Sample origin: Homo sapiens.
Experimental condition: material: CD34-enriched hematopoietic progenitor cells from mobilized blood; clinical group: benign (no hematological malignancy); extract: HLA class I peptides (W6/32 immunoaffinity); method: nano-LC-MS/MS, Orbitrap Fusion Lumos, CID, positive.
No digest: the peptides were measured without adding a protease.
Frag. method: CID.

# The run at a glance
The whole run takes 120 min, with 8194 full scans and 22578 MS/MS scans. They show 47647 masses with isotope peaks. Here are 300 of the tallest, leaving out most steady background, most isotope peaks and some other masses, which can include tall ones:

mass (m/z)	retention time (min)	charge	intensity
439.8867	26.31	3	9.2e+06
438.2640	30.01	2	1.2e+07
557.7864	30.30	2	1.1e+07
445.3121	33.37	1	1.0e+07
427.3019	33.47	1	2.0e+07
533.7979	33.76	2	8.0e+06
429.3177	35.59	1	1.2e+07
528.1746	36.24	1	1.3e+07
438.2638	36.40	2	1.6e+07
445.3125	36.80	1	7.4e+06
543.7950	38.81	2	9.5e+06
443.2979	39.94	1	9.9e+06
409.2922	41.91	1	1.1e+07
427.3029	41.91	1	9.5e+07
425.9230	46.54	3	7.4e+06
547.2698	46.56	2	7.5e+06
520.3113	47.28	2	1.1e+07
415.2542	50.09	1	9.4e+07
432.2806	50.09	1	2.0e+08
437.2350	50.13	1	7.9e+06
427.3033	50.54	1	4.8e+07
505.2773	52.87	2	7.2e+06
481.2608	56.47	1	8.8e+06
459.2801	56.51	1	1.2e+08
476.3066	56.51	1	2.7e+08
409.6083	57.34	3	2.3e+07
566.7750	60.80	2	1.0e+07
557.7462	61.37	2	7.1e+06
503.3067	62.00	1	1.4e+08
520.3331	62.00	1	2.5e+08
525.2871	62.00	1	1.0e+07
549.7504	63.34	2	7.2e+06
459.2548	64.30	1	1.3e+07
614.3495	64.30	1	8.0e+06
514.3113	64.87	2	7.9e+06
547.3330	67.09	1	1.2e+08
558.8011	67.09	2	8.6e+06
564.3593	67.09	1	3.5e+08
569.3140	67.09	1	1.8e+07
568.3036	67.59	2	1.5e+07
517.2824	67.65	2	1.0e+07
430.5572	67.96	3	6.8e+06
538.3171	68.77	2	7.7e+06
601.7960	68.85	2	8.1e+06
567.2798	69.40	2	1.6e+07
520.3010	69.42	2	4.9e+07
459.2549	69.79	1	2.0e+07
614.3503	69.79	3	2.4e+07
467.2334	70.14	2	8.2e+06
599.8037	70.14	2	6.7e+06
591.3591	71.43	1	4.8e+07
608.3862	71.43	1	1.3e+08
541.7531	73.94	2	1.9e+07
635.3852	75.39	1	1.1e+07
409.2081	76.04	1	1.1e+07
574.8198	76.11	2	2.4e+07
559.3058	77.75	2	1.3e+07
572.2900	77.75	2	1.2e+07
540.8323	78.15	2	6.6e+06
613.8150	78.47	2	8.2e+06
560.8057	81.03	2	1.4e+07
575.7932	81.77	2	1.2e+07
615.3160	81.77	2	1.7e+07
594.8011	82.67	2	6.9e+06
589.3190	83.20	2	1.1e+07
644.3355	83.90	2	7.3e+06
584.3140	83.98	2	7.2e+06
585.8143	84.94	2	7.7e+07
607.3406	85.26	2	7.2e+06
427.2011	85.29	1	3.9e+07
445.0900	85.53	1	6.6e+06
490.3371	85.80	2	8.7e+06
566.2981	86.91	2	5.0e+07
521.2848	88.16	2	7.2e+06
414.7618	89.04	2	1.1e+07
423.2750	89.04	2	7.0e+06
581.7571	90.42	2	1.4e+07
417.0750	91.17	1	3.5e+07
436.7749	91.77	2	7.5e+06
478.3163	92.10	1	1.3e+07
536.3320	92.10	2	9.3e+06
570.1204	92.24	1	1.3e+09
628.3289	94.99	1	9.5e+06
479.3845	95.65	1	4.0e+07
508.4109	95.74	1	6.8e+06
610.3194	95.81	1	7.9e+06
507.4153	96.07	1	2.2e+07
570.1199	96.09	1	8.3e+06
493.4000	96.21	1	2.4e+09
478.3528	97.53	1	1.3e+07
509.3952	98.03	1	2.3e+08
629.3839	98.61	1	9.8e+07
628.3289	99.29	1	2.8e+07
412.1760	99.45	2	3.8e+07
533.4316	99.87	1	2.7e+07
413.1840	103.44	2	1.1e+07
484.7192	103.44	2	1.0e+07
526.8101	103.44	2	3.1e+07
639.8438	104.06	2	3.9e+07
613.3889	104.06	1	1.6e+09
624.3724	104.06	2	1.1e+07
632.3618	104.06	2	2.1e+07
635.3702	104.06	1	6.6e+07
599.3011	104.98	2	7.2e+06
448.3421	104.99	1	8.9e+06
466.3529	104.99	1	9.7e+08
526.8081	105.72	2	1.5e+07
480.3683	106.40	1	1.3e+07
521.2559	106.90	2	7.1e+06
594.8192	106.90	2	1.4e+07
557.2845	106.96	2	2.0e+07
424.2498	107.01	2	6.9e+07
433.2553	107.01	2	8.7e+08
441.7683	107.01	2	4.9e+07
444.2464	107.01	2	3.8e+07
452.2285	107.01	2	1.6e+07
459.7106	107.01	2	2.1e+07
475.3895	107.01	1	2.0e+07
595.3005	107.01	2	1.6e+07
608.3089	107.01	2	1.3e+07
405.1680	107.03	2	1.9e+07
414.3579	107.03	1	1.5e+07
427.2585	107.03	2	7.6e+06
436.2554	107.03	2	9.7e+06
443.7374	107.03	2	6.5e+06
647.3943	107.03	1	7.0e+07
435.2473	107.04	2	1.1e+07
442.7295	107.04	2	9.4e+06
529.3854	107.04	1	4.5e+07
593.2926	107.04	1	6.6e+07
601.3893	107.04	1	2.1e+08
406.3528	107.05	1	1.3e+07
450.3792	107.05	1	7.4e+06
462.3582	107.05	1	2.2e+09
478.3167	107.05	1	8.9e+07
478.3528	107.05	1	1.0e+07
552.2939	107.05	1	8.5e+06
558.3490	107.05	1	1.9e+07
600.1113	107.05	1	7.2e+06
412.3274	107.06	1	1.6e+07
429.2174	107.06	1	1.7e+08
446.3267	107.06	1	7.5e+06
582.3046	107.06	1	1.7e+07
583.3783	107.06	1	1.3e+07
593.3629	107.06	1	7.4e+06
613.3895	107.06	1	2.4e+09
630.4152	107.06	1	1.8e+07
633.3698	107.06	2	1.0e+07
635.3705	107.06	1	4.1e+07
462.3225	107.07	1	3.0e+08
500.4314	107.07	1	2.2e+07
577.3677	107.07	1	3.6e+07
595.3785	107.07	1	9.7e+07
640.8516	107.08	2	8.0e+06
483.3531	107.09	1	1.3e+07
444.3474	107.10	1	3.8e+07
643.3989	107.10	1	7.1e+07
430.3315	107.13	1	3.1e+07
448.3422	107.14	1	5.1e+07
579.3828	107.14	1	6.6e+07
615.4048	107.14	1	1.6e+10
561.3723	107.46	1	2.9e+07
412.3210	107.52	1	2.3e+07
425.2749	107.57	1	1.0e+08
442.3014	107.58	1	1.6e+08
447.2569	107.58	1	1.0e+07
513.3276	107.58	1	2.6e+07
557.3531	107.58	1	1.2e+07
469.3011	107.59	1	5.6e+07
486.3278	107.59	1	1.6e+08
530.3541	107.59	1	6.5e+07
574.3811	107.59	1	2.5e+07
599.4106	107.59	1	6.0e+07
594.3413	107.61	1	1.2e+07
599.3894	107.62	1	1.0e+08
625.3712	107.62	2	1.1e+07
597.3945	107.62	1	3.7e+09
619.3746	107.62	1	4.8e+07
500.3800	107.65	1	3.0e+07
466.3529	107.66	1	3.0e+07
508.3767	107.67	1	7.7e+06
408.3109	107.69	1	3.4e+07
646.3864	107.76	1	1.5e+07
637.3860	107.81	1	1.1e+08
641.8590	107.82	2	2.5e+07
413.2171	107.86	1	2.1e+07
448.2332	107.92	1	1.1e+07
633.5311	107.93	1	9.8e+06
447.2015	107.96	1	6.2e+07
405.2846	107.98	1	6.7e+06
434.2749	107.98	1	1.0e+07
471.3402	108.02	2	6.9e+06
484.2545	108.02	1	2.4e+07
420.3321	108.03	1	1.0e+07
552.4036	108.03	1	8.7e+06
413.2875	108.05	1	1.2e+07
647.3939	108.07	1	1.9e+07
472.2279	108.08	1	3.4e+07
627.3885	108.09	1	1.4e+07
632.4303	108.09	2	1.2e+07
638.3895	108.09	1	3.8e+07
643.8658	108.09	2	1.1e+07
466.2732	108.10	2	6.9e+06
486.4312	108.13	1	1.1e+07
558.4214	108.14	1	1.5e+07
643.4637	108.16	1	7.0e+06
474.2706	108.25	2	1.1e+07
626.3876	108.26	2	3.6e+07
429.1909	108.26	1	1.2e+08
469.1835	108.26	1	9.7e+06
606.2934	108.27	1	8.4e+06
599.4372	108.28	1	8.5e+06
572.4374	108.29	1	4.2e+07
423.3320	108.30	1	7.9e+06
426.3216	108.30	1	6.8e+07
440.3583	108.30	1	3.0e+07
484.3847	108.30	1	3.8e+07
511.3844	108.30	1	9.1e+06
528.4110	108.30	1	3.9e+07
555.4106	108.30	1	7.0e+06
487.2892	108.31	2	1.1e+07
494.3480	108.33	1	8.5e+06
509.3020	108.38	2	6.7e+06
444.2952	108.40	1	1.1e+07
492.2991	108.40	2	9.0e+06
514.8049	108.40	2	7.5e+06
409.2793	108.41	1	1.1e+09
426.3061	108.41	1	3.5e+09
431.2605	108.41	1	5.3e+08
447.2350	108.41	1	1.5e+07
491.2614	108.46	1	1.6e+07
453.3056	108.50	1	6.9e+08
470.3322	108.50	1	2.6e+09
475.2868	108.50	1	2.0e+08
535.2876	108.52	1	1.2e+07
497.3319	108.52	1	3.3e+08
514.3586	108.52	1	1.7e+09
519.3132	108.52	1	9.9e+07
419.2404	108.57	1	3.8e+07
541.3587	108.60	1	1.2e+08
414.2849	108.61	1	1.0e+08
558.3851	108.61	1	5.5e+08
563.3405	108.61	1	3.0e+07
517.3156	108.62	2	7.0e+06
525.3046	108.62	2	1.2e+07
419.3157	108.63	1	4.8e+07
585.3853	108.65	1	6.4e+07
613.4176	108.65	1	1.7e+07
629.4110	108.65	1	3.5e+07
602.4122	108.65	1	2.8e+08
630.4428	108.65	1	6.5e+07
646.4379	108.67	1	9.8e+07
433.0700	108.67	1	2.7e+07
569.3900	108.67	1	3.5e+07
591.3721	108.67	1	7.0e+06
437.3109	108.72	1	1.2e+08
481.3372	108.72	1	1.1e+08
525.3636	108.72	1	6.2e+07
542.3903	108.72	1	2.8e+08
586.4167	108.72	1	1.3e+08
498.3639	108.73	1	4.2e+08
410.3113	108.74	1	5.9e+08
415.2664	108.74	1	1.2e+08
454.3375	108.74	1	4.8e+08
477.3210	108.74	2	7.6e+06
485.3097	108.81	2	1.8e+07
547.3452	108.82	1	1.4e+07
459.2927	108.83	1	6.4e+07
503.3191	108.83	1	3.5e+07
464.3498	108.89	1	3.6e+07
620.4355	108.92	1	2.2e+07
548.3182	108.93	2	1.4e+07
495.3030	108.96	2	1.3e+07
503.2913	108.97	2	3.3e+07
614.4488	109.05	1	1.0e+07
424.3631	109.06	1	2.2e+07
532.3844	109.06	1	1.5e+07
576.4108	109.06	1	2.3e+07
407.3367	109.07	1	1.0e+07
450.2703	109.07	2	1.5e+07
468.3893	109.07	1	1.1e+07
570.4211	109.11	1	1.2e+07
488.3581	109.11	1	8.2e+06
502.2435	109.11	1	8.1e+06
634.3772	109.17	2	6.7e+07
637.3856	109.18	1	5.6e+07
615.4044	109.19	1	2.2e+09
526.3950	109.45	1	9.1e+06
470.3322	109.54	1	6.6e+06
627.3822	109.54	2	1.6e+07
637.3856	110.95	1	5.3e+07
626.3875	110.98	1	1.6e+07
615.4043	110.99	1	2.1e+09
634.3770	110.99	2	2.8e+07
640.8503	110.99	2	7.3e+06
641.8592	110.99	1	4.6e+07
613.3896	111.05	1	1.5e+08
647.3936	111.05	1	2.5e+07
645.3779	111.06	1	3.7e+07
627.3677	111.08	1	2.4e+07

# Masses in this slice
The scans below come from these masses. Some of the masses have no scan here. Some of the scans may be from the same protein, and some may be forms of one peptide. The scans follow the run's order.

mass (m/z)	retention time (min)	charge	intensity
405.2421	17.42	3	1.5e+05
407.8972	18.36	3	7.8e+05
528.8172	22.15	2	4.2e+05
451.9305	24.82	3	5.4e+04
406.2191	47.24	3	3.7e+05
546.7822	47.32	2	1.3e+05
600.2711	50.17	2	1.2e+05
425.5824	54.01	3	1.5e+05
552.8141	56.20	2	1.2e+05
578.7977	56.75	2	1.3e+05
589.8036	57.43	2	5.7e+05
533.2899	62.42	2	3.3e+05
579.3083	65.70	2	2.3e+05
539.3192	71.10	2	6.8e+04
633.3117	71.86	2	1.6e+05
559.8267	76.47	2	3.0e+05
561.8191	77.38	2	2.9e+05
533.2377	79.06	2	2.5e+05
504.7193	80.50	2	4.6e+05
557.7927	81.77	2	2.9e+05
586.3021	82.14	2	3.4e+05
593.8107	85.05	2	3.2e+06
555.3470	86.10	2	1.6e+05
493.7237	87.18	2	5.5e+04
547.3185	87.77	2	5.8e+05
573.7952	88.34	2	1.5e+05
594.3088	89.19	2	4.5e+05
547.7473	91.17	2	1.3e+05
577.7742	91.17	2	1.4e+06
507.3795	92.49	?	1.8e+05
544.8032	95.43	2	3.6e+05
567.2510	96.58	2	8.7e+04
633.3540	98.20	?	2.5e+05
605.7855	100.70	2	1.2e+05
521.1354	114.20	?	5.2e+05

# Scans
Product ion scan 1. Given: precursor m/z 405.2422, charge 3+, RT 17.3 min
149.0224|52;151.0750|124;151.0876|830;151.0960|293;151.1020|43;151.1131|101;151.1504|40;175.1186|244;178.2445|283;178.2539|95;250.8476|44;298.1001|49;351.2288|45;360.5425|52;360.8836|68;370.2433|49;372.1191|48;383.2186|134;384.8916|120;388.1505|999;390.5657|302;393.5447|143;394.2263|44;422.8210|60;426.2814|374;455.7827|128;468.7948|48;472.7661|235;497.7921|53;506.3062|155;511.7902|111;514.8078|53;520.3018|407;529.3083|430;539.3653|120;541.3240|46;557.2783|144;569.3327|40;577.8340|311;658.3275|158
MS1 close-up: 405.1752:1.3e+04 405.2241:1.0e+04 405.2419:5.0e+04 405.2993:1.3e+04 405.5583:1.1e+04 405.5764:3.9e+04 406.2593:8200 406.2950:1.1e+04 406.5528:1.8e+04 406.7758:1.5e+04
Potential peptides: {"RIGVITNRER": "very high, 99%"}
Source protein: Small ribosomal subunit protein eS4, X isoform (RPS4X, P62701)
Annotated peaks:
y(1) +R	175.1186
y(8)++	472.7661
y(9)++ +I	529.3083
b(4)	426.2814
b(5) +I	539.3653
b(8)++ +TNR	455.7827
b(9)++ +E	520.3018
y(4)-NH3	557.2783
y(5)-NH3	658.3275
b(9)-NH3++	511.7902

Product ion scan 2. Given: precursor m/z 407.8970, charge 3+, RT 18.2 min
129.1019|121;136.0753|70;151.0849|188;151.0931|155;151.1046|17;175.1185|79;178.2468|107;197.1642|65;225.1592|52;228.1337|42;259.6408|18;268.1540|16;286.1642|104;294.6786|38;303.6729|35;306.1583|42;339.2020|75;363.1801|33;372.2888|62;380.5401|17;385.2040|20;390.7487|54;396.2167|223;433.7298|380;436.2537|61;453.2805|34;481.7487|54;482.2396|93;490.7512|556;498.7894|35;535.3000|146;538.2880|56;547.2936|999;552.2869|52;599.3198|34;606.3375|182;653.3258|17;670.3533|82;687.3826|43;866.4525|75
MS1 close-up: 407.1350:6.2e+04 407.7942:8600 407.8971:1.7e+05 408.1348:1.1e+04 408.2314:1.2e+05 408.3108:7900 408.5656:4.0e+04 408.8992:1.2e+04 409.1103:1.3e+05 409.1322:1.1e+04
Potential peptides: {"KLNPYAKTMR": "very high, 99%"}
Source protein: Large ribosomal subunit protein uL4 (RPL4, P36578)
Annotated peaks:
y(1) +R	175.1185
y(2) +M	306.1583
y(4) +KT	535.3000
y(4)++	268.1540
y(5) +A	606.3375
y(5)++	303.6729
y(6)++ +Y	385.2040
y(7) +P	866.4525
y(7)++	433.7298
y(8)++ +N	490.7512
y(9)++ +L	547.2936
b(4)	453.2805
b(6) +YA	687.3826
y(4)-NH3++	259.6408
y(8)-H2O++	481.7487
y(8)-NH3++	482.2396
y(9)-H2O++	538.2880
b(2)-NH3	225.1592
b(3)-NH3	339.2020
b(4)-NH3	436.2537
b(5)-NH3	599.3198
b(6)-NH3	670.3533
internal-LN	228.1337
imm. Y	136.0753

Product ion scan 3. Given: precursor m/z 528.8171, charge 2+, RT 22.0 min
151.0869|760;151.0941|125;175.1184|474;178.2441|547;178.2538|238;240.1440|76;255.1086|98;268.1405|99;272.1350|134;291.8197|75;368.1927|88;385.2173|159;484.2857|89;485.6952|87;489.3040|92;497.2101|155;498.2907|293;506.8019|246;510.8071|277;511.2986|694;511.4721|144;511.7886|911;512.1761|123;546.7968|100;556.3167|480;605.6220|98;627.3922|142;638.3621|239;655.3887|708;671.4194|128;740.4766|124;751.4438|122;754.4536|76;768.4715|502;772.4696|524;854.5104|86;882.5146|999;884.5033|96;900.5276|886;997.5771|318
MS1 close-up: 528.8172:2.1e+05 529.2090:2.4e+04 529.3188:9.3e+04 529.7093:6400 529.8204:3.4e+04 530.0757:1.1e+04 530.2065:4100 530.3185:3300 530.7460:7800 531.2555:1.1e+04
Potential peptides: {"RQTGIVLNR": "very high, 99%"}
Source protein: Splicing factor 3B subunit 2 (SF3B2, Q13435)
Annotated peaks:
y(1) +R	175.1184
y(6)	671.4194
y(7) +T	772.4696
y(8) +Q	900.5276
b(5)	556.3167
b(6) +V	655.3887
b(7) +L	768.4715
b(8) +N	882.5146
y(2)-NH3	272.1350
y(3)-NH3	385.2173
y(4)-NH3	484.2857
y(7)-H2O	754.4536
b(2)-NH3	268.1405
b(6)-NH3	638.3621
b(7)-NH3	751.4438
a(6)	627.3922
a(7)	740.4766

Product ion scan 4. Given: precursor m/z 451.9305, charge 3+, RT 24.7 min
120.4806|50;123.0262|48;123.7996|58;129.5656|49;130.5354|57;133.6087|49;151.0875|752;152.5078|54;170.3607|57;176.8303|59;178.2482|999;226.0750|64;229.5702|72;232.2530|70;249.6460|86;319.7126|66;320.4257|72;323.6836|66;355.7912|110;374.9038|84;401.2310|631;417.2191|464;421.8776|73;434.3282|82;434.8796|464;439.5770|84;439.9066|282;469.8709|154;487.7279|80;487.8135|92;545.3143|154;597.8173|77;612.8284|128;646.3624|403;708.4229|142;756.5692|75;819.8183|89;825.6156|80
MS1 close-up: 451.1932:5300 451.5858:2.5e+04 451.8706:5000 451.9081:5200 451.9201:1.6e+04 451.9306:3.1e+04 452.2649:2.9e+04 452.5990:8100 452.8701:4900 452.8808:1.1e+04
Potential peptides: {"RMLPPLTKNQR": "very high, 99%"}
Source protein: Interferon regulatory factor 1 (IRF1, P10914)
Annotated peaks:
y(3) +NQR	417.2191
y(4) +K	545.3143
y(5) +T	646.3624
y(5)++	323.6836
b(3) +RML	401.2310
b(4)++ +P	249.6460
b(6) +PL	708.4229

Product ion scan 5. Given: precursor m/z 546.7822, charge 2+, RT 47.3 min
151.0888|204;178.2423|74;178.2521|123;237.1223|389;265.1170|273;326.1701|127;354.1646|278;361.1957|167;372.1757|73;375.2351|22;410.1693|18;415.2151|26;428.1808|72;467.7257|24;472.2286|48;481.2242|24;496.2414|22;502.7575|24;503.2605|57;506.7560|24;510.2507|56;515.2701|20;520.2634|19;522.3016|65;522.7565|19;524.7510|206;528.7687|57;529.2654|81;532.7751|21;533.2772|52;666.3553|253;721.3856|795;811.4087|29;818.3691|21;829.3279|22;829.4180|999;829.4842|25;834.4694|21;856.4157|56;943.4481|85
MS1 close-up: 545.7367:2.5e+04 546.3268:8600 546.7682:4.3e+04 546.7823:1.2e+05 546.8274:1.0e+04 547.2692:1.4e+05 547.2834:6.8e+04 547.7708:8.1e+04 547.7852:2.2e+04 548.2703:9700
Potential peptides: {"EEIPKNYSI": "high, 90%"}
Source protein: Transformation/transcription domain-associated protein (TRRAP, Q9Y4A5)
Annotated peaks:
y(4)	496.2414
y(6) +PK	721.3856
y(6)++	361.1957
y(7) +I	834.4694
b(3) +EEI	372.1757
b(3)-H2O	354.1646
b(7)-H2O	856.4157
b(8)-H2O	943.4481
b(8)-H2O++	472.2286
internal-PKNY	503.2605
Apparently also in the isolation window: TYYGSFVTR (2+), giving b(2) 265.1170, y(3) 375.2351, b(3) 428.1808, y(4) 522.3016, y(6) 666.3553, b(7) 818.3691, y(7) 829.4180

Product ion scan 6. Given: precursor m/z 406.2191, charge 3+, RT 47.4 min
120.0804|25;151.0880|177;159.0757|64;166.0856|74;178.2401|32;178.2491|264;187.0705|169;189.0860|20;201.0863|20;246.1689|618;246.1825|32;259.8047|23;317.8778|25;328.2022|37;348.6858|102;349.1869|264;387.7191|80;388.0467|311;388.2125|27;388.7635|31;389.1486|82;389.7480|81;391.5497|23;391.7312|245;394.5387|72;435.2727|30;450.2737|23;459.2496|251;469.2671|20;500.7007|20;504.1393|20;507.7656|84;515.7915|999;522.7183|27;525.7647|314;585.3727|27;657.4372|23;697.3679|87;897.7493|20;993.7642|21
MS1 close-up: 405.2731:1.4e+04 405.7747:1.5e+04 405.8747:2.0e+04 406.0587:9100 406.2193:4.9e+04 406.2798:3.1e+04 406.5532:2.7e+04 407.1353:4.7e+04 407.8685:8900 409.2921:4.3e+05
Potential peptides: {"GEIDPLNRRF": "moderate, 65%"}
Source protein: Phosphorylase b kinase regulatory subunit alpha, skeletal muscle isoform (PHKA1, P46020) (or a close relative), if the peptide is right
Annotated peaks:
y(1) +F	166.0856
y(7)++	459.2496
y(8)++ +I	515.7915
b(2) +GE	187.0705
a(2)	159.0757
imm. F	120.0804

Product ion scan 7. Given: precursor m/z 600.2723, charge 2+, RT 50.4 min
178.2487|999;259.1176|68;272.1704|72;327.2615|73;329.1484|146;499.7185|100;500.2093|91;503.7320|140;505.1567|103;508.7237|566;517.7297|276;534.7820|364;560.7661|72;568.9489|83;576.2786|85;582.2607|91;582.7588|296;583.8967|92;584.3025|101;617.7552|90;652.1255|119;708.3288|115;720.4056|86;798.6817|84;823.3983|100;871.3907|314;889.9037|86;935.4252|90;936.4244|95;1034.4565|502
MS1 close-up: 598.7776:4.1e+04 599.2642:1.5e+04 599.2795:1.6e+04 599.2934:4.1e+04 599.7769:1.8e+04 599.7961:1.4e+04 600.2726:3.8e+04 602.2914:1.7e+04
Potential peptides: {"TYERGTYYF": "very high, 99%"}
Source protein: CCR4-NOT transcription complex subunit 2 (CNOT2, Q9NZN8)
Annotated peaks:
y(2) +YF	329.1484
y(7)	935.4252
b(6)	708.3288
b(7) +Y	871.3907
b(8) +Y	1034.4565
b(8)++	517.7297
b(8)-H2O++	508.7237
y(7) iso1	936.4244

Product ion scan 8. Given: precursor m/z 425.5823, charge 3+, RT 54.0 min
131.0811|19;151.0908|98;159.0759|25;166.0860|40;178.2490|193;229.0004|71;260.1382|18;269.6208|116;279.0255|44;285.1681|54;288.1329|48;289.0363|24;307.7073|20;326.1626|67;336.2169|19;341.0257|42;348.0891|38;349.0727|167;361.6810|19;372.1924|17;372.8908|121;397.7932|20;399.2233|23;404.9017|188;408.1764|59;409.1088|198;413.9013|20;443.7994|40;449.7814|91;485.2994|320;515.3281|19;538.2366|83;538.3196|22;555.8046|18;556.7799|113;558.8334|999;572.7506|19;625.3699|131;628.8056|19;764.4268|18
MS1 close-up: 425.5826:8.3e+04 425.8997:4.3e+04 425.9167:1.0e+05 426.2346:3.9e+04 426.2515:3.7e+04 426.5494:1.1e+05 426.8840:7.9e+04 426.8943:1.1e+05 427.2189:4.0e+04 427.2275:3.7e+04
Potential peptides: {"GTFANIRLLNR": "very high, 99%"}
Source protein: Cytoplasmic aconitate hydratase (ACO1, P21399)
Annotated peaks:
y(4)	515.3281
y(5)++ +R	336.2169
y(7)++ +NI	449.7814
y(8)++ +A	485.2994
y(9)++ +F	558.8334
y(9)+++	372.8908
b(2) +GT	159.0759
b(3)-H2O	288.1329
b(7)-NH3++	372.1924
a(2)	131.0811

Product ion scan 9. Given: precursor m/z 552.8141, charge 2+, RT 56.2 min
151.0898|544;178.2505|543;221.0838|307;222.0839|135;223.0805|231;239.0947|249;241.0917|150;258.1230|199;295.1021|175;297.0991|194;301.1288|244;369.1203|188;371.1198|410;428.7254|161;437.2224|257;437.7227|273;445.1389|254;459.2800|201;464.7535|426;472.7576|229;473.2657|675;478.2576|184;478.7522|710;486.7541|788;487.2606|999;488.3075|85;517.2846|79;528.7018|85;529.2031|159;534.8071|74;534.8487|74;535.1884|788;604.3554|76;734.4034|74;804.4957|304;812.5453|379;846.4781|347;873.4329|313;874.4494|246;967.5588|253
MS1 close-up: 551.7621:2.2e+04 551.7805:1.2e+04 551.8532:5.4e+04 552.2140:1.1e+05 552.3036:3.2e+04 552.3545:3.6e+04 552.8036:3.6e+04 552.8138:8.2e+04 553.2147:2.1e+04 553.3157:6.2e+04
Potential peptides: {"HYAKLNFVI": "very high, 99%"}
Source protein: Zinc finger MYM-type protein 1 (ZMYM1, Q5SVZ6)
Annotated peaks:
y(7)	804.4957
y(8) +Y	967.5588
b(2) +HY	301.1288
b(7)	874.4494
b(8)++ +V	487.2606
b(7)-H2O++	428.7254
b(8)-H2O++	478.2576
b(8)-NH3++	478.7522

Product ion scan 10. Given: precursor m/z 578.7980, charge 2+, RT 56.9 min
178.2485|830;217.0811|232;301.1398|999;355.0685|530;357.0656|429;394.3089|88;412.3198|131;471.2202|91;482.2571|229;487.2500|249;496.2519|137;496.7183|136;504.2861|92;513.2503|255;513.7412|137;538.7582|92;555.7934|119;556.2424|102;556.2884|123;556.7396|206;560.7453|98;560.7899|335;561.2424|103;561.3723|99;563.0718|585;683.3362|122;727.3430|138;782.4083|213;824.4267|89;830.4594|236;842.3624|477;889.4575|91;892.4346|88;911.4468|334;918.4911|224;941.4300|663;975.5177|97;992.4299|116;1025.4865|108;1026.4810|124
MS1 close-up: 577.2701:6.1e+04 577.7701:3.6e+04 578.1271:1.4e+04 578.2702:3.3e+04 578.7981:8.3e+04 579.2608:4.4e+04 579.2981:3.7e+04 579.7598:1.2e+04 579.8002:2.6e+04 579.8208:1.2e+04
Potential peptides: {"YYKDIVENI": "high, 90%"}
Source protein: Lamina-associated polypeptide 2, isoform alpha (TMPO, P42166)
Annotated peaks:
y(7)	830.4594
b(5)	683.3362
b(6) +V	782.4083
b(7) +E	911.4468
b(8) +N	1025.4865
b(8)++	513.2503
y(8)-H2O	975.5177
b(8) iso1	1026.4810
Apparently also in the isolation window: SEVDFEERF (2+), giving b(2) 217.0811, y(5) 727.3430, y(6) 842.3624, y(7) 941.4300, b(8) 992.4299

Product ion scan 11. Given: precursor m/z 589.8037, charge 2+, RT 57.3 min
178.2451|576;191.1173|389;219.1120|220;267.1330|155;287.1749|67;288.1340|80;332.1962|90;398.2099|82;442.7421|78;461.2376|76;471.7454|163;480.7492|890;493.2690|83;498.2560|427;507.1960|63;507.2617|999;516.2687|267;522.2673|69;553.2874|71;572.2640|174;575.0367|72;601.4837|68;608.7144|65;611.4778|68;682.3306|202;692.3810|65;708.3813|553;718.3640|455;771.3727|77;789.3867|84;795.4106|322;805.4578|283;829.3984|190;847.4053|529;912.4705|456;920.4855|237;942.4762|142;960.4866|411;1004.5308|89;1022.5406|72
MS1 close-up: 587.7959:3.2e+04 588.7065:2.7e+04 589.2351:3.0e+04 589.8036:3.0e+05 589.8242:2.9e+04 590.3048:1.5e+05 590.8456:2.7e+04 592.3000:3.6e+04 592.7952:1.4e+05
Potential peptides: {"AFIEKHWTF": "very high, 99%"}
Source protein: Cysteine-rich protein 2-binding protein (KAT14, Q9H8E8)
Annotated peaks:
y(2) +TF	267.1330
y(5) +KHW	718.3640
y(6) +E	847.4053
y(7) +I	960.4866
y(7)++	480.7492
b(2) +AF	219.1120
b(3) +I	332.1962
b(4) +E	461.2376
b(7) +KHW	912.4705
b(8)++ +T	507.2617
y(4)-H2O	572.2640
y(6)-H2O	829.3984
y(7)-H2O	942.4762
y(7)-H2O++	471.7454
b(6)-H2O	708.3813
b(8)-H2O++	498.2560
a(2)	191.1173
internal-WT	288.1340
internal-KHWT	553.2874

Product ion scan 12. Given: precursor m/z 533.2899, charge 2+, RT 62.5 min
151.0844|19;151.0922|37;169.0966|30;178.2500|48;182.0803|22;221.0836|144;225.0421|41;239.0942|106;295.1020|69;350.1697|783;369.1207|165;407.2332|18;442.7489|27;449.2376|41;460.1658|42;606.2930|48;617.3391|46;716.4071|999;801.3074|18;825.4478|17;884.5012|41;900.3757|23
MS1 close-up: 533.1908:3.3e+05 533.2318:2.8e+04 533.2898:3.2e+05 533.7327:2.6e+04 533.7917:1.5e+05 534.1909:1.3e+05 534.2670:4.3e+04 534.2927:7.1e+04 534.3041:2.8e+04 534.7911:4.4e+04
Potential peptides: {"REAFLVPAY": "very high, 99%"}
Source protein: Gamma-secretase subunit PEN-2 (PSENEN, Q9NZ42)
Annotated peaks:
y(1) +Y	182.0803
y(3) +PA	350.1697
y(4) +V	449.2376
b(5)	617.3391
b(6) +V	716.4071
b(7)++ +P	407.2332
b(8) +A	884.5012
b(8)++	442.7489
internal-PA	169.0966

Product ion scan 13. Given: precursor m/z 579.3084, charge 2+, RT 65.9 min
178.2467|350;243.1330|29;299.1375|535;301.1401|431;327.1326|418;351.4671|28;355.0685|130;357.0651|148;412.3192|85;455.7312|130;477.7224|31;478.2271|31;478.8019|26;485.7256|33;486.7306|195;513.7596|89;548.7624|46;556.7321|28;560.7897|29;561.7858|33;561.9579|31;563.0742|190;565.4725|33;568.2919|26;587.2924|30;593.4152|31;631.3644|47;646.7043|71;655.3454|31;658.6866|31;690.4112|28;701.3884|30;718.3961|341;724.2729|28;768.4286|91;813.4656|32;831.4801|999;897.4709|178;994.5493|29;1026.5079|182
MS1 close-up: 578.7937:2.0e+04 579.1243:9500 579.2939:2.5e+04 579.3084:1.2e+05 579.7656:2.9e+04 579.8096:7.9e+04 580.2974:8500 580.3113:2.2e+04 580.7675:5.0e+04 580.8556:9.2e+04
Potential peptides: {"YYLSKIEEL": "very high, 99%"}
Source protein: 26S proteasome regulatory subunit 8 (PSMC5, P62195)
Annotated peaks:
y(5)	631.3644
y(6) +S	718.3961
y(7) +L	831.4801
y(8) +Y	994.5493
b(2) +YY	327.1326
b(5) +LSK	655.3454
b(6) +I	768.4286
b(7) +E	897.4709
b(8) +E	1026.5079
b(8)++	513.7596
y(2)-H2O	243.1330
y(7)-H2O	813.4656
a(2)	299.1375

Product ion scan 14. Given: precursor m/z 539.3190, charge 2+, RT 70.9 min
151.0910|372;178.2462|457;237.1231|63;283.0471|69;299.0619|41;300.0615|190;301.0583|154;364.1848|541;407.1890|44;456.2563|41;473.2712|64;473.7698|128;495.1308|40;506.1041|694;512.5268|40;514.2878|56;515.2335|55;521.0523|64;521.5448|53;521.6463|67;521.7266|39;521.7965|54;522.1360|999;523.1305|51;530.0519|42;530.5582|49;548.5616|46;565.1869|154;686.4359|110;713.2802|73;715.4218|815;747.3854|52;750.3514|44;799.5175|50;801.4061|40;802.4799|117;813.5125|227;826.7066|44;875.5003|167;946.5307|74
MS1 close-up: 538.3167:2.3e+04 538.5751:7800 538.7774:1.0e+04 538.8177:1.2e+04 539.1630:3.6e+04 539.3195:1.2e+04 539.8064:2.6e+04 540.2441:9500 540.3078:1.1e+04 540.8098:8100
Potential peptides: {"TYVLRLEAI": "very high, 98%"}
Source protein: Transmembrane protein 216 (TMEM216, Q9P0N5)
Annotated peaks:
y(7)	813.5125
b(3) +TYV	364.1848
b(7)	875.5003
b(8) +A	946.5307
b(8)++	473.7698
a(2)	237.1231

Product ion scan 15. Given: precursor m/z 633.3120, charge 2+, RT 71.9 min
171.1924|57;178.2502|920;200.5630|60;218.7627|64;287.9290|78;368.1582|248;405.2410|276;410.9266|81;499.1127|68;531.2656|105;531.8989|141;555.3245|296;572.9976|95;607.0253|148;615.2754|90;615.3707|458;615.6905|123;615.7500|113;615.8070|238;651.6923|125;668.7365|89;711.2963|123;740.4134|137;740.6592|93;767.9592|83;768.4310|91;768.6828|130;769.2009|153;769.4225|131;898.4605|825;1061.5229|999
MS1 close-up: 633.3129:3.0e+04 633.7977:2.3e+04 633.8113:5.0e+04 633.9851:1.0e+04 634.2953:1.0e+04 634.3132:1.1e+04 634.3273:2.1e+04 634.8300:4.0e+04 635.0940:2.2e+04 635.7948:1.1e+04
Potential peptides: {"REVGLDVEYW": "high, 90%"}
Source protein: Interferon-induced very large GTPase 1 (GVINP1, Q7Z2Y8)
Annotated peaks:
y(2) +YW	368.1582
y(5) +DVE	711.2963
b(5)	555.3245
b(7) +DV	769.4225
b(8) +E	898.4605
b(9) +Y	1061.5229
b(9)++	531.2656

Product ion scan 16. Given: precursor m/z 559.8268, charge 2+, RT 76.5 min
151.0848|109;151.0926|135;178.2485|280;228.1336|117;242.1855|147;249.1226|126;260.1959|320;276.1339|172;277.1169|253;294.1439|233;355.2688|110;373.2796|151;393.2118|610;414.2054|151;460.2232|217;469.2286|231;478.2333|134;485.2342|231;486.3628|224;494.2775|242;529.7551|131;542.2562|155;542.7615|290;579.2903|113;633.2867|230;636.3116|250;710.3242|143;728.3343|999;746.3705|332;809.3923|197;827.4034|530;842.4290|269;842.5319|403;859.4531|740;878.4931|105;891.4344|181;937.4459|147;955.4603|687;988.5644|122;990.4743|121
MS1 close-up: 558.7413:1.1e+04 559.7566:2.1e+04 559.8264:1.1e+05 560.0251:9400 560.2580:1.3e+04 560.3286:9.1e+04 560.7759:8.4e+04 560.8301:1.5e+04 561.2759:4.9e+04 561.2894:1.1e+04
Potential peptides: {"FENEIILKL": "very high, 99%"}
Source protein: Dedicator of cytokinesis protein 2 (DOCK2, Q92608)
Annotated peaks:
y(2) +KL	260.1959
y(3) +L	373.2796
y(4) +I	486.3628
y(7) +NEI	842.5319
b(2) +FE	277.1169
b(5) +NEI	633.2867
b(6) +I	746.3705
b(7) +L	859.4531
b(8)++ +K	494.2775
y(2)-H2O	242.1855
y(3)-H2O	355.2688
b(7)-NH3	842.4290
a(2)	249.1226
Apparently also in the isolation window: TQPGTGWVQF (2+), giving y(2) 294.1439, y(3) 393.2118, b(5) 485.2342, b(6) 542.2562, y(4) 579.2903, y(5) 636.3116, b(7) 728.3343, b(8) 827.4034, y(8) 891.4344, b(9) 955.4603

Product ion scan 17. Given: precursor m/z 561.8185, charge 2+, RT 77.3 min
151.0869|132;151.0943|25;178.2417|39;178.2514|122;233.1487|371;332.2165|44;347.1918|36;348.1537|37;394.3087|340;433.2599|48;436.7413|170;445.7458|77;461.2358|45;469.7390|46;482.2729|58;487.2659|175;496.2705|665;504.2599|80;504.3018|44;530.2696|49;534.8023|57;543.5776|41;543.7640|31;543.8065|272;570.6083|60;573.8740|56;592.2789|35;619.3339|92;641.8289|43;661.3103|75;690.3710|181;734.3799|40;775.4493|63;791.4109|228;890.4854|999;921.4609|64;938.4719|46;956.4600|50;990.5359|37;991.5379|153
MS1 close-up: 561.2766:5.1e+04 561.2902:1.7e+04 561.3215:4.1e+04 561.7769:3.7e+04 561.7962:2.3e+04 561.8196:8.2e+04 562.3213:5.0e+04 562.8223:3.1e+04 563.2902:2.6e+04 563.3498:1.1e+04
Potential peptides: {"RYLWATVTI": "very high, 98%"}
Source protein: Abnormal spindle-like microcephaly-associated protein (ASPM, Q8IZT6)
Annotated peaks:
y(2) +TI	233.1487
y(3) +V	332.2165
y(5) +AT	504.3018
b(4)	619.3339
b(5) +A	690.3710
b(6) +T	791.4109
b(7) +V	890.4854
b(7)++	445.7458
b(8) +T	991.5379
b(8)++	496.2705
b(7)-H2O++	436.7413
b(8)-H2O++	487.2659
Apparently also in the isolation window: AEFIMLNHF (2+), giving b(3) 348.1537, b(4) 461.2358, y(4) 530.2696, b(5) 592.2789, y(5) 661.3103, y(7) 921.4609, b(8) 956.4600

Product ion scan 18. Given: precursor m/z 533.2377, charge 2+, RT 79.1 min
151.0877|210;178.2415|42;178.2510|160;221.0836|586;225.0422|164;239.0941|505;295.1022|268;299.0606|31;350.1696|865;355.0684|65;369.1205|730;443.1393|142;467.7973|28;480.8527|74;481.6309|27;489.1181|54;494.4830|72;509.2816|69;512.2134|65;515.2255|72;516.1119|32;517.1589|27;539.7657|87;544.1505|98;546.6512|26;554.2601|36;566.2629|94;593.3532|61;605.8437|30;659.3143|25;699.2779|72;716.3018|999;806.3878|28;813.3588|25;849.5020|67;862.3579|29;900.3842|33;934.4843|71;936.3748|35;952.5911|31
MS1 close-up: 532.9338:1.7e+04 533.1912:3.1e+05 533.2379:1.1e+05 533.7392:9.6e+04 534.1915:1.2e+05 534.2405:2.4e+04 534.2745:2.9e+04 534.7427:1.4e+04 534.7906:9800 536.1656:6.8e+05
Potential peptides: {"YYGQGFPSF": "very high, 99%"}
Source protein: Dedicator of cytokinesis protein 2 (DOCK2, Q92608) (or a close relative)
Annotated peaks:
y(3) +PSF	350.1696
y(5) +GF	554.2601
b(4)	512.2134
b(6) +GF	716.3018
b(7) +P	813.3588
b(8) +S	900.3842
b(6)-NH3	699.2779

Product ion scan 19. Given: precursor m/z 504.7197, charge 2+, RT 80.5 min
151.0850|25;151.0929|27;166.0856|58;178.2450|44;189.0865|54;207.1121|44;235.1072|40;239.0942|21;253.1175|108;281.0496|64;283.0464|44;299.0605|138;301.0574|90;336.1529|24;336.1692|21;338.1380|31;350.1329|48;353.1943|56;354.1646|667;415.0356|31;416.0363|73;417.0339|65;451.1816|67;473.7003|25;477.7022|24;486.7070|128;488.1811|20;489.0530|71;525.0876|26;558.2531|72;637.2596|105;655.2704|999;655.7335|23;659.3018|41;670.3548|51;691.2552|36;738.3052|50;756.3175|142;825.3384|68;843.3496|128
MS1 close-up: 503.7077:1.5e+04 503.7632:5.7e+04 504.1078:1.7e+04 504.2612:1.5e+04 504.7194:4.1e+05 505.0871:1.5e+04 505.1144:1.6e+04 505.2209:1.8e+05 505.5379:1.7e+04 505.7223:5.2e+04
Potential peptides: {"SFDTGFTSF": "very high, 99%"}
Source protein: DnaJ homolog subfamily B member 6 (DNAJB6, O75190)
Annotated peaks:
y(1) +F	166.0856
y(2) +S	253.1175
y(3) +T	354.1646
y(5) +GF	558.2531
y(6) +T	659.3018
b(2) +SF	235.1072
b(3) +D	350.1329
b(4) +T	451.1816
b(6) +GF	655.2704
b(7) +T	756.3175
b(8) +S	843.3496
y(3)-H2O	336.1529
b(6)-H2O	637.2596
b(7)-H2O	738.3052
b(8)-H2O	825.3384
a(2)	207.1121
internal-TS	189.0865

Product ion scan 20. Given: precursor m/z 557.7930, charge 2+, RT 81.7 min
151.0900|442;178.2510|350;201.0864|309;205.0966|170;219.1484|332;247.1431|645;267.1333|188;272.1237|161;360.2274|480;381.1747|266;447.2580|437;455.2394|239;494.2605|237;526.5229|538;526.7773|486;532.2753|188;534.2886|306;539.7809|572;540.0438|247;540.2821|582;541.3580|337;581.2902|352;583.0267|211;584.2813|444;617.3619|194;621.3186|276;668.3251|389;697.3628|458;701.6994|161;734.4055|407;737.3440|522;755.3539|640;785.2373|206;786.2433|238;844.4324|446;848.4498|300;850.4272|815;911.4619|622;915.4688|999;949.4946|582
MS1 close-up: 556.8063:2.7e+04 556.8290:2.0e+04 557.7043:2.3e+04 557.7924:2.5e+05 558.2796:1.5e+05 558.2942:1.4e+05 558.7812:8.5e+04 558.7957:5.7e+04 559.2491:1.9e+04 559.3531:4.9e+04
Potential peptides: {"VFISSSLNTF": "very high, 99%"}
Source protein: Tubulin-folding cofactor B (TBCB, Q99426)
Annotated peaks:
y(2) +TF	267.1333
y(3) +N	381.1747
y(4) +L	494.2605
y(5) +S	581.2902
y(6) +S	668.3251
y(7) +S	755.3539
b(2) +VF	247.1431
b(3) +I	360.2274
b(4) +S	447.2580
b(5) +S	534.2886
b(6) +S	621.3186
b(7) +L	734.4055
b(8) +N	848.4498
b(9) +T	949.4946
y(7)-H2O	737.3440
y(8)-H2O	850.4272
a(2)	219.1484
Apparently also in the isolation window: AEAFLEHLW (2+), giving b(2) 201.0864, y(1) 205.0966, b(3) 272.1237, y(3) 455.2394, b(5) 532.2753, y(4) 584.2813, y(5) 697.3628, y(6) 844.4324, b(8) 911.4619, y(7) 915.4688

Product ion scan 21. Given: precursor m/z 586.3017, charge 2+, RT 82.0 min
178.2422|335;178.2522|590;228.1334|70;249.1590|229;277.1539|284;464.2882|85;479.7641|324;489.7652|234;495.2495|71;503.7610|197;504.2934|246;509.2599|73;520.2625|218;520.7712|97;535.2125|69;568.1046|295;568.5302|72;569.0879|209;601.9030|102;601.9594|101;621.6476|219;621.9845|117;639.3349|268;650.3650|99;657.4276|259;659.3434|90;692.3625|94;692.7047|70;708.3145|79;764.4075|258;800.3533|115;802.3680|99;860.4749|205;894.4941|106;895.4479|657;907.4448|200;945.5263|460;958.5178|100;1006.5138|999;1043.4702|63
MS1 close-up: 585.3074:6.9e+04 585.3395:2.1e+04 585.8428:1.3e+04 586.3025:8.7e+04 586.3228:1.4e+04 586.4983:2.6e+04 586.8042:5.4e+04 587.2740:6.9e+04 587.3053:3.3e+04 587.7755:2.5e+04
Potential peptides: {"IYNMWVSLF-[-0.9840]": "high, 90%"}
Source protein: Solute carrier family 12 member 1 (SLC12A1, Q13621)
Annotated peaks:
y(4)	464.2882
y(5) +W	650.3650
y(7) +NM	895.4479
b(2) +IY	277.1539
b(5) +NMW	708.3145
a(2)	249.1590

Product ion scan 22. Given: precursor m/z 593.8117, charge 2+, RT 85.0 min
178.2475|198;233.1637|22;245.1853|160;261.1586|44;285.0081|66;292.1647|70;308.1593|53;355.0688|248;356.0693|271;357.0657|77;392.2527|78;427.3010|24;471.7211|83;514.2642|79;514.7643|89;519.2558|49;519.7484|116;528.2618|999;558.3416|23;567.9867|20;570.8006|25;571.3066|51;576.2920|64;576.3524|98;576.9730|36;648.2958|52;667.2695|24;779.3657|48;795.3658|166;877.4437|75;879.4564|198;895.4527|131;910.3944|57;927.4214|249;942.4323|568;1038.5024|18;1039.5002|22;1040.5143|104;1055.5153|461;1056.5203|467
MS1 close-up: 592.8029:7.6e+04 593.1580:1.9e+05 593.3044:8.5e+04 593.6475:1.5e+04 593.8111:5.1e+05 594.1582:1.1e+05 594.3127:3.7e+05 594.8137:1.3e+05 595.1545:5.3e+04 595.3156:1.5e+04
Potential peptides: {"KEPYNYFLL": "high, 90%"}
Source protein: Transformation/transcription domain-associated protein (TRRAP, Q9Y4A5)
Annotated peaks:
y(2) +LL	245.1853
y(3) +F	392.2527
b(6)	795.3658
b(7) +F	942.4323
b(7)++	471.7211
b(8) +L	1055.5153
b(8)++	528.2618
y(8)-H2O	1040.5143
b(8)-H2O++	519.2558
b(8)-NH3++	519.7484
internal-FL-CO	233.1637
internal-FL	261.1586
b(8) iso1	1056.5203

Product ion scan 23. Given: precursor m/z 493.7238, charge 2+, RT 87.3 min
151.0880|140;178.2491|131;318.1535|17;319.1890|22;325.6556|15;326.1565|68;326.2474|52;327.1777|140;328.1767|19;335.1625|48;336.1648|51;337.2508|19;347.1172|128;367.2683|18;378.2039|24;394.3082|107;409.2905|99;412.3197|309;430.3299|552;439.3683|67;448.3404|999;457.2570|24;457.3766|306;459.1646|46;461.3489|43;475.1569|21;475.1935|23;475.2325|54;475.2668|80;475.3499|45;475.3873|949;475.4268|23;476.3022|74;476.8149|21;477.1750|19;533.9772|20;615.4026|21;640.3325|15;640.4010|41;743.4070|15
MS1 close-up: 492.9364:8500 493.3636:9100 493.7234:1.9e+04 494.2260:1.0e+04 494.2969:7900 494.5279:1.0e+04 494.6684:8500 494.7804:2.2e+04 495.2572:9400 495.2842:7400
Potential peptides: unknown

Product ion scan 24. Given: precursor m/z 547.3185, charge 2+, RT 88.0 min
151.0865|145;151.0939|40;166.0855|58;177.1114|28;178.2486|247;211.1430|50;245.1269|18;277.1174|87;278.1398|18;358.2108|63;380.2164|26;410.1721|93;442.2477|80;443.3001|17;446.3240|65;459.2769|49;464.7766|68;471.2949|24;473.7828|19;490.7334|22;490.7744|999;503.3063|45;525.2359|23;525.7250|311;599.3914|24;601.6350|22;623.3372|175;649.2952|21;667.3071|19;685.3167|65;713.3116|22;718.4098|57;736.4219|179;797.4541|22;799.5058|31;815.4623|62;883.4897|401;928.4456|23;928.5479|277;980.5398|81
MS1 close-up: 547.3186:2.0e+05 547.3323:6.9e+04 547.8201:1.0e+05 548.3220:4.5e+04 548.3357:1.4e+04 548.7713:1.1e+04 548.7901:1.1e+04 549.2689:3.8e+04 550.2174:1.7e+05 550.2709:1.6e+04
Potential peptides: {"LPFLKSLEF": "very high, 99%"}
Source protein: cAMP-dependent protein kinase type II-beta regulatory subunit (PRKAR2B, P31323)
Annotated peaks:
y(1) +F	166.0855
y(5)	623.3372
y(6) +L	736.4219
y(7) +F	883.4897
y(7)++	442.2477
y(8) +P	980.5398
y(8)++	490.7744
b(2) +LP	211.1430
b(3) +F	358.2108
b(4) +L	471.2949
b(5) +K	599.3914
b(7) +SL	799.5058
b(8) +E	928.5479
b(8)++	464.7766
y(2)-H2O	277.1174
y(6)-H2O	718.4098
a(4)	443.3001
internal-PF	245.1269

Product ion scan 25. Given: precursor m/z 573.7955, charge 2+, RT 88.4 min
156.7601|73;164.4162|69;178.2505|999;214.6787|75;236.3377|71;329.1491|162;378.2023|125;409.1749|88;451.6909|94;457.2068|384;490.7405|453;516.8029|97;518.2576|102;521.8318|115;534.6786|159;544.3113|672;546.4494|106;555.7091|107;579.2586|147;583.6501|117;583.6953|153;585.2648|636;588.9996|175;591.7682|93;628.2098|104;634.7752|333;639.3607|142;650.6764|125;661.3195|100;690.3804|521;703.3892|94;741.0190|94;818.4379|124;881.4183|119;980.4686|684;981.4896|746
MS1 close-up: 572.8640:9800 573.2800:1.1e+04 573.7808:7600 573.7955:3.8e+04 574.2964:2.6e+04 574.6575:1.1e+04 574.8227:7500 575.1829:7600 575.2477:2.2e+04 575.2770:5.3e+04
Potential peptides: {"LYTALQQYF": "very high, 99%"}
Source protein: Anaphase-promoting complex subunit 5 (ANAPC5, Q9UJX4)
Annotated peaks:
y(2) +YF	329.1491
y(3) +Q	457.2068
y(4) +Q	585.2648
b(3) +LYT	378.2023
b(6) +ALQ	690.3804
b(7) +Q	818.4379
b(5)-H2O	544.3113

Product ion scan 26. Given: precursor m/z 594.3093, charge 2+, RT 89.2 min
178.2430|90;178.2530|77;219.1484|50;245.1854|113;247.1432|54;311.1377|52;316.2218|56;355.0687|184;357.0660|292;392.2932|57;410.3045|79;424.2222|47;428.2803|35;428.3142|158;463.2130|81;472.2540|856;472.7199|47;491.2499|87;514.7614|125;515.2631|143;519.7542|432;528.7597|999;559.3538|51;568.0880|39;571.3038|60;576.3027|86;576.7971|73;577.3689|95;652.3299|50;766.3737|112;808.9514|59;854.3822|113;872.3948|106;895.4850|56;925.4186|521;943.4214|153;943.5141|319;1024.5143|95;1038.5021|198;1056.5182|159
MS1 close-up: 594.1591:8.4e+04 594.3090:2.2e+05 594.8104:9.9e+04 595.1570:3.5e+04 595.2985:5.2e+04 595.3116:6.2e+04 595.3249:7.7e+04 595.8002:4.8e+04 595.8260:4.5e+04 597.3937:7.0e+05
Potential peptides: {"EYERFFALL": "high, 90%"}
Source protein: Acrosin-binding protein (ACRBP, Q8NEB7)
Annotated peaks:
y(2) +LL	245.1854
y(3) +A	316.2218
b(6)	872.3948
b(7) +A	943.4214
b(8) +L	1056.5182
b(8)++	528.7597
b(6)-H2O	854.3822
b(7)-H2O	925.4186
b(7)-H2O++	463.2130
b(8)-H2O	1038.5021
b(8)-H2O++	519.7542
Apparently also in the isolation window: FYINSGTLQF (2+), giving b(2) 311.1377, b(3) 424.2222, y(6) 652.3299, y(7) 766.3737, b(9) 1024.5143

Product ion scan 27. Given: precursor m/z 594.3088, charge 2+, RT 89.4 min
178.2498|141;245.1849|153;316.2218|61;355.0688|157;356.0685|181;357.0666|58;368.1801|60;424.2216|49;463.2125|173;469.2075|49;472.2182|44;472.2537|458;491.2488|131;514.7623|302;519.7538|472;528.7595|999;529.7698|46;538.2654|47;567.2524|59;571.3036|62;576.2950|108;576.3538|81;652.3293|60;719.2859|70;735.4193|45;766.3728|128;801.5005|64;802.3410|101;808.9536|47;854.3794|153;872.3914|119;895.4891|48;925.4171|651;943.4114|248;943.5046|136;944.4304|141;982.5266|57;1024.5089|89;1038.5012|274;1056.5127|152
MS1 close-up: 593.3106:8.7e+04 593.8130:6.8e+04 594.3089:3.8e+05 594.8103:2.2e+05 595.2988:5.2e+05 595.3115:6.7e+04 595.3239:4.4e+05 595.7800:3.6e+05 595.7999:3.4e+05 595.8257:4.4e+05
The same precursor as scan 26 and at about the same time. Recurring here: scan 26's b(6), b(8), b(8)++, y(2) and y(3).
Potential peptides: {"EYERFFALL": "very high, 99%"}
Source protein: Acrosin-binding protein (ACRBP, Q8NEB7)
Annotated peaks:
y(2) +LL	245.1849
y(3) +A	316.2218
b(6)	872.3914
b(7)++ +A	472.2182
b(8) +L	1056.5127
b(8)++	528.7595
b(6)-H2O	854.3794
b(7)-H2O	925.4171
b(7)-H2O++	463.2125
b(8)-H2O	1038.5012
b(8)-H2O++	519.7538
Apparently also in the isolation window: FYINSGTLQF (2+), giving b(3) 424.2216, b(4) 538.2654, y(6) 652.3293, y(7) 766.3728, b(9) 1024.5089

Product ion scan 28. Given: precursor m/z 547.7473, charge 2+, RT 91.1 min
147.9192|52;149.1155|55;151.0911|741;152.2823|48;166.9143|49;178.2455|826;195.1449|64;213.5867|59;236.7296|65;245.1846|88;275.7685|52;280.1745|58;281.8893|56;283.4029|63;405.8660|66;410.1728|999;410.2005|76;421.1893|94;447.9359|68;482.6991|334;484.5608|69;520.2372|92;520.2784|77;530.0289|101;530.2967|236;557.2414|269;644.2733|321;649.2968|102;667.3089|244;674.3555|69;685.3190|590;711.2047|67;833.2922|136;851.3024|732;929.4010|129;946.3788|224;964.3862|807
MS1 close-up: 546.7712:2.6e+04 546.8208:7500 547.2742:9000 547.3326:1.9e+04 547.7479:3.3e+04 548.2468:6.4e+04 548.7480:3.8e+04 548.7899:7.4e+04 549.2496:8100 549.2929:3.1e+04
Potential peptides: {"TYSVSFPM[+15.9949]F": "very high, 99%"}
Source protein: Glutathione peroxidase 7 (GPX7, Q96SL4)
Annotated peaks:
y(3) +PM[+15.9949]F	410.1728
y(4) +F	557.2414
y(5) +S	644.2733
b(6)	685.3190
b(8) +PM[+15.9949]	929.4010
b(5)-H2O	520.2372
b(6)-H2O	667.3089

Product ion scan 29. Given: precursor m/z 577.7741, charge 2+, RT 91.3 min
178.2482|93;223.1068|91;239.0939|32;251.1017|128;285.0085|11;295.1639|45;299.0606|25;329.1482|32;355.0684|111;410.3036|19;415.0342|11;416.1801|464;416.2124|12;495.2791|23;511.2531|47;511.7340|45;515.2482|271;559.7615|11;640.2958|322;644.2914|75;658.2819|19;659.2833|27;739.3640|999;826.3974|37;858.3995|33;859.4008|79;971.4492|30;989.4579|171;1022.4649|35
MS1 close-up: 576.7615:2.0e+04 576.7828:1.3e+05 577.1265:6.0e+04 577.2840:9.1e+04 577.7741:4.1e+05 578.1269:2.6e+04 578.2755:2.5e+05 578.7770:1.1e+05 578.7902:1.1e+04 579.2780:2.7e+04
Potential peptides: {"YYALEVSYF": "very high, 99%"}
Source protein: COP9 signalosome complex subunit 5 (COPS5, Q92905)
Annotated peaks:
y(2) +YF	329.1482
y(3) +S	416.1801
y(4) +V	515.2482
y(5) +E	644.2914
b(4)	511.2531
b(5) +E	640.2958
b(6) +V	739.3640
b(7) +S	826.3974
b(8) +Y	989.4579
b(8)-H2O	971.4492
internal-SY-CO	223.1068
internal-SY	251.1017

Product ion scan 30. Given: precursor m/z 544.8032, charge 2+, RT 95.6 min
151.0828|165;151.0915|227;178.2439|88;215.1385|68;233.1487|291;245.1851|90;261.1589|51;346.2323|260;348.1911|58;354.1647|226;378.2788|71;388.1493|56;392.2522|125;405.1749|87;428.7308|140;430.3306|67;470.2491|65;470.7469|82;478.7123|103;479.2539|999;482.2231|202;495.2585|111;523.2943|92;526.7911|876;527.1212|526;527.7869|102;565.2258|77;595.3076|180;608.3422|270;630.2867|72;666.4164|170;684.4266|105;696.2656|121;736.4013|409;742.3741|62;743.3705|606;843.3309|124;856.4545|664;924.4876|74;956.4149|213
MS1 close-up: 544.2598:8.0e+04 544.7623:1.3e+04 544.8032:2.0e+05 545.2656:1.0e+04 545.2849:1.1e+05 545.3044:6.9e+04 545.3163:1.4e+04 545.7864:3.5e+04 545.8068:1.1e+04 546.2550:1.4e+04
Potential peptides: {"QEFPQILTL": "very high, 99%"}
Source protein: Endoplasmic reticulum aminopeptidase 1 (ERAP1, Q9NZ08)
Annotated peaks:
y(2) +TL	233.1487
y(3) +L	346.2323
y(6) +PQI	684.4266
b(3) +QEF	405.1749
b(5) +PQ	630.2867
b(6) +I	743.3705
b(7) +L	856.4545
y(2)-H2O	215.1385
y(6)-H2O	666.4164
b(3)-NH3	388.1493
Apparently also in the isolation window: SYADQMFLL (2+), giving y(2) 245.1851, y(3) 392.2522, y(4) 523.2943, b(5) 565.2258, b(6) 696.2656, b(7) 843.3309, b(8) 956.4149

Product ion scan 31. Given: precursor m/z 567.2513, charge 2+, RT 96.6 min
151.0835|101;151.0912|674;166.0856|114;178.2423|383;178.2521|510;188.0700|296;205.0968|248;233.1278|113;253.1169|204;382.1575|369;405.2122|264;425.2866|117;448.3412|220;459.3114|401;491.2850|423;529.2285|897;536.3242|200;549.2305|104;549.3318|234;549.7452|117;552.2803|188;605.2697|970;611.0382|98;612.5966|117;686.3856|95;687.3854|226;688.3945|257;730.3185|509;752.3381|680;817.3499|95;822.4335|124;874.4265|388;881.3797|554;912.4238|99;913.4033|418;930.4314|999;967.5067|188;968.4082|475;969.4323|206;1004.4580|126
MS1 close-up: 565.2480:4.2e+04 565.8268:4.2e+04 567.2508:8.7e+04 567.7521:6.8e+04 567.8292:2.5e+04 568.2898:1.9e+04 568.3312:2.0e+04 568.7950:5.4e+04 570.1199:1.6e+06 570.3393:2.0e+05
Potential peptides: {"PYASWFESF": "very high, 99%"}
Source protein: Acrosin-binding protein (ACRBP, Q8NEB7)
Annotated peaks:
y(1) +F	166.0856
y(2) +S	253.1169
y(3) +E	382.1575
y(4) +F	529.2285
b(5)	605.2697
b(6) +F	752.3381
b(7) +E	881.3797
b(8) +S	968.4082
a(2)	233.1278

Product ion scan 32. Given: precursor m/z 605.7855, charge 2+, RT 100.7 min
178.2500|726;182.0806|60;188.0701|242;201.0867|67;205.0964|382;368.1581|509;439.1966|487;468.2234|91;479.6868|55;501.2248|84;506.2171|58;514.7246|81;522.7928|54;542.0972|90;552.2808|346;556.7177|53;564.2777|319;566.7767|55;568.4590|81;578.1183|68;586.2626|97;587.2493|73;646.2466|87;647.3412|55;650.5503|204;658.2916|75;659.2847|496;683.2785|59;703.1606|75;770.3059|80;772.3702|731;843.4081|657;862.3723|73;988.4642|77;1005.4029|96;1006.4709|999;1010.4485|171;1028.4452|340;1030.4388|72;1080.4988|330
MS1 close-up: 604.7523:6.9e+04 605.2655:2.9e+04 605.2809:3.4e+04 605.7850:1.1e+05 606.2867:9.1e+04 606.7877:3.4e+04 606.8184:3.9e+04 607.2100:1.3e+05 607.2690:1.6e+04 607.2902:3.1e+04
Potential peptides: {"EEATDLLAYW": "high, 90%"}
Source protein: Protein phosphatase Slingshot homolog 2 (SSH2, Q76I76)
Annotated peaks:
y(1) +W	205.0964
y(2) +Y	368.1581
y(3) +A	439.1966
y(4) +L	552.2808
b(6)	659.2847
b(7) +L	772.3702
b(8) +A	843.4081
b(9) +Y	1006.4709
b(9)-H2O	988.4642
internal-EA	201.0867

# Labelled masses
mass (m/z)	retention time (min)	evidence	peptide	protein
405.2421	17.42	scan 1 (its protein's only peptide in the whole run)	RIGVITNRER	RPS4X (rests on one peptide)
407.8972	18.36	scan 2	KLNPYAKTMR	RPL4
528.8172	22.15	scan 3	RQTGIVLNR	SF3B2
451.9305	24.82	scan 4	RMLPPLTKNQR	IRF1
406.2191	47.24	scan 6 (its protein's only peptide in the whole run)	GEIDPLNRRF (uncertain)	PHKA1 (or a close relative), if the peptide is right (rests on one peptide)
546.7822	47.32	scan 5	EEIPKNYSI	TRRAP
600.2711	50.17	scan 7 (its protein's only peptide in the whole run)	TYERGTYYF	CNOT2 (rests on one peptide)
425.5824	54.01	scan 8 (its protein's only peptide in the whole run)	GTFANIRLLNR	ACO1 (rests on one peptide)
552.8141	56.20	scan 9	HYAKLNFVI	ZMYM1
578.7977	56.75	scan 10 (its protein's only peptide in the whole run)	YYKDIVENI	TMPO (rests on one peptide)
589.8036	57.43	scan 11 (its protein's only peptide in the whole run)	AFIEKHWTF	KAT14 (rests on one peptide)
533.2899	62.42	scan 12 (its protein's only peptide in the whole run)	REAFLVPAY	PSENEN (rests on one peptide)
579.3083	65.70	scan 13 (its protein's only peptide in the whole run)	YYLSKIEEL	PSMC5 (rests on one peptide)
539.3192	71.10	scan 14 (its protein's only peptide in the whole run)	TYVLRLEAI	TMEM216 (rests on one peptide)
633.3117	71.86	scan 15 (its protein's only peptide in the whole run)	REVGLDVEYW	GVINP1 (rests on one peptide)
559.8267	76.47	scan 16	FENEIILKL	DOCK2
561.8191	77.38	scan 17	RYLWATVTI	ASPM
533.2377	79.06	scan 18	YYGQGFPSF	DOCK2 (or a close relative)
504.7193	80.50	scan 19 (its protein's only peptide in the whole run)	SFDTGFTSF	DNAJB6 (rests on one peptide)
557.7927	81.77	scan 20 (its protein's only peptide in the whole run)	VFISSSLNTF	TBCB (rests on one peptide)
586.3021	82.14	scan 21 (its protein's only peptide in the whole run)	IYNMWVSLF-[-0.9840]	SLC12A1 (rests on one peptide)
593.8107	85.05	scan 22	KEPYNYFLL	TRRAP
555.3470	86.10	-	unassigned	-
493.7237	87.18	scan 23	unassigned	-
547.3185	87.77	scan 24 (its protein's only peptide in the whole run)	LPFLKSLEF	PRKAR2B (rests on one peptide)
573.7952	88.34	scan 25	LYTALQQYF	ANAPC5
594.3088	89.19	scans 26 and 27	EYERFFALL	ACRBP
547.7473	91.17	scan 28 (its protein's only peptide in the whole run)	TYSVSFPM[+15.9949]F	GPX7 (rests on one peptide)
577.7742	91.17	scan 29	YYALEVSYF	COPS5
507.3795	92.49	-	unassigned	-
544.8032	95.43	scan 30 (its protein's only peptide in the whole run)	QEFPQILTL	ERAP1 (rests on one peptide)
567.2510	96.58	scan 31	PYASWFESF	ACRBP
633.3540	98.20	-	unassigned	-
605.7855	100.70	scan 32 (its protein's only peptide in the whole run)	EEATDLLAYW	SSH2 (rests on one peptide)
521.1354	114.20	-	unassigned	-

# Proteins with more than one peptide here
- Scans 5 and 22: 2 peptides of Transformation/transcription domain-associated protein (TRRAP, Q9Y4A5). These scans cover residues 751-759 and 1738-1746 of its 3859 residues.
- Scans 16 and 18: 2 peptides of Dedicator of cytokinesis protein 2 (DOCK2, Q92608). These scans cover residues 1128-1136 and 1347-1355 of its 1830 residues. 1 of the peptides could also come from a close relative.
- Scans 26, 27 and 31: 2 peptides of Acrosin-binding protein (ACRBP, Q8NEB7). These scans cover residues 42-50 and 95-103 of its 543 residues.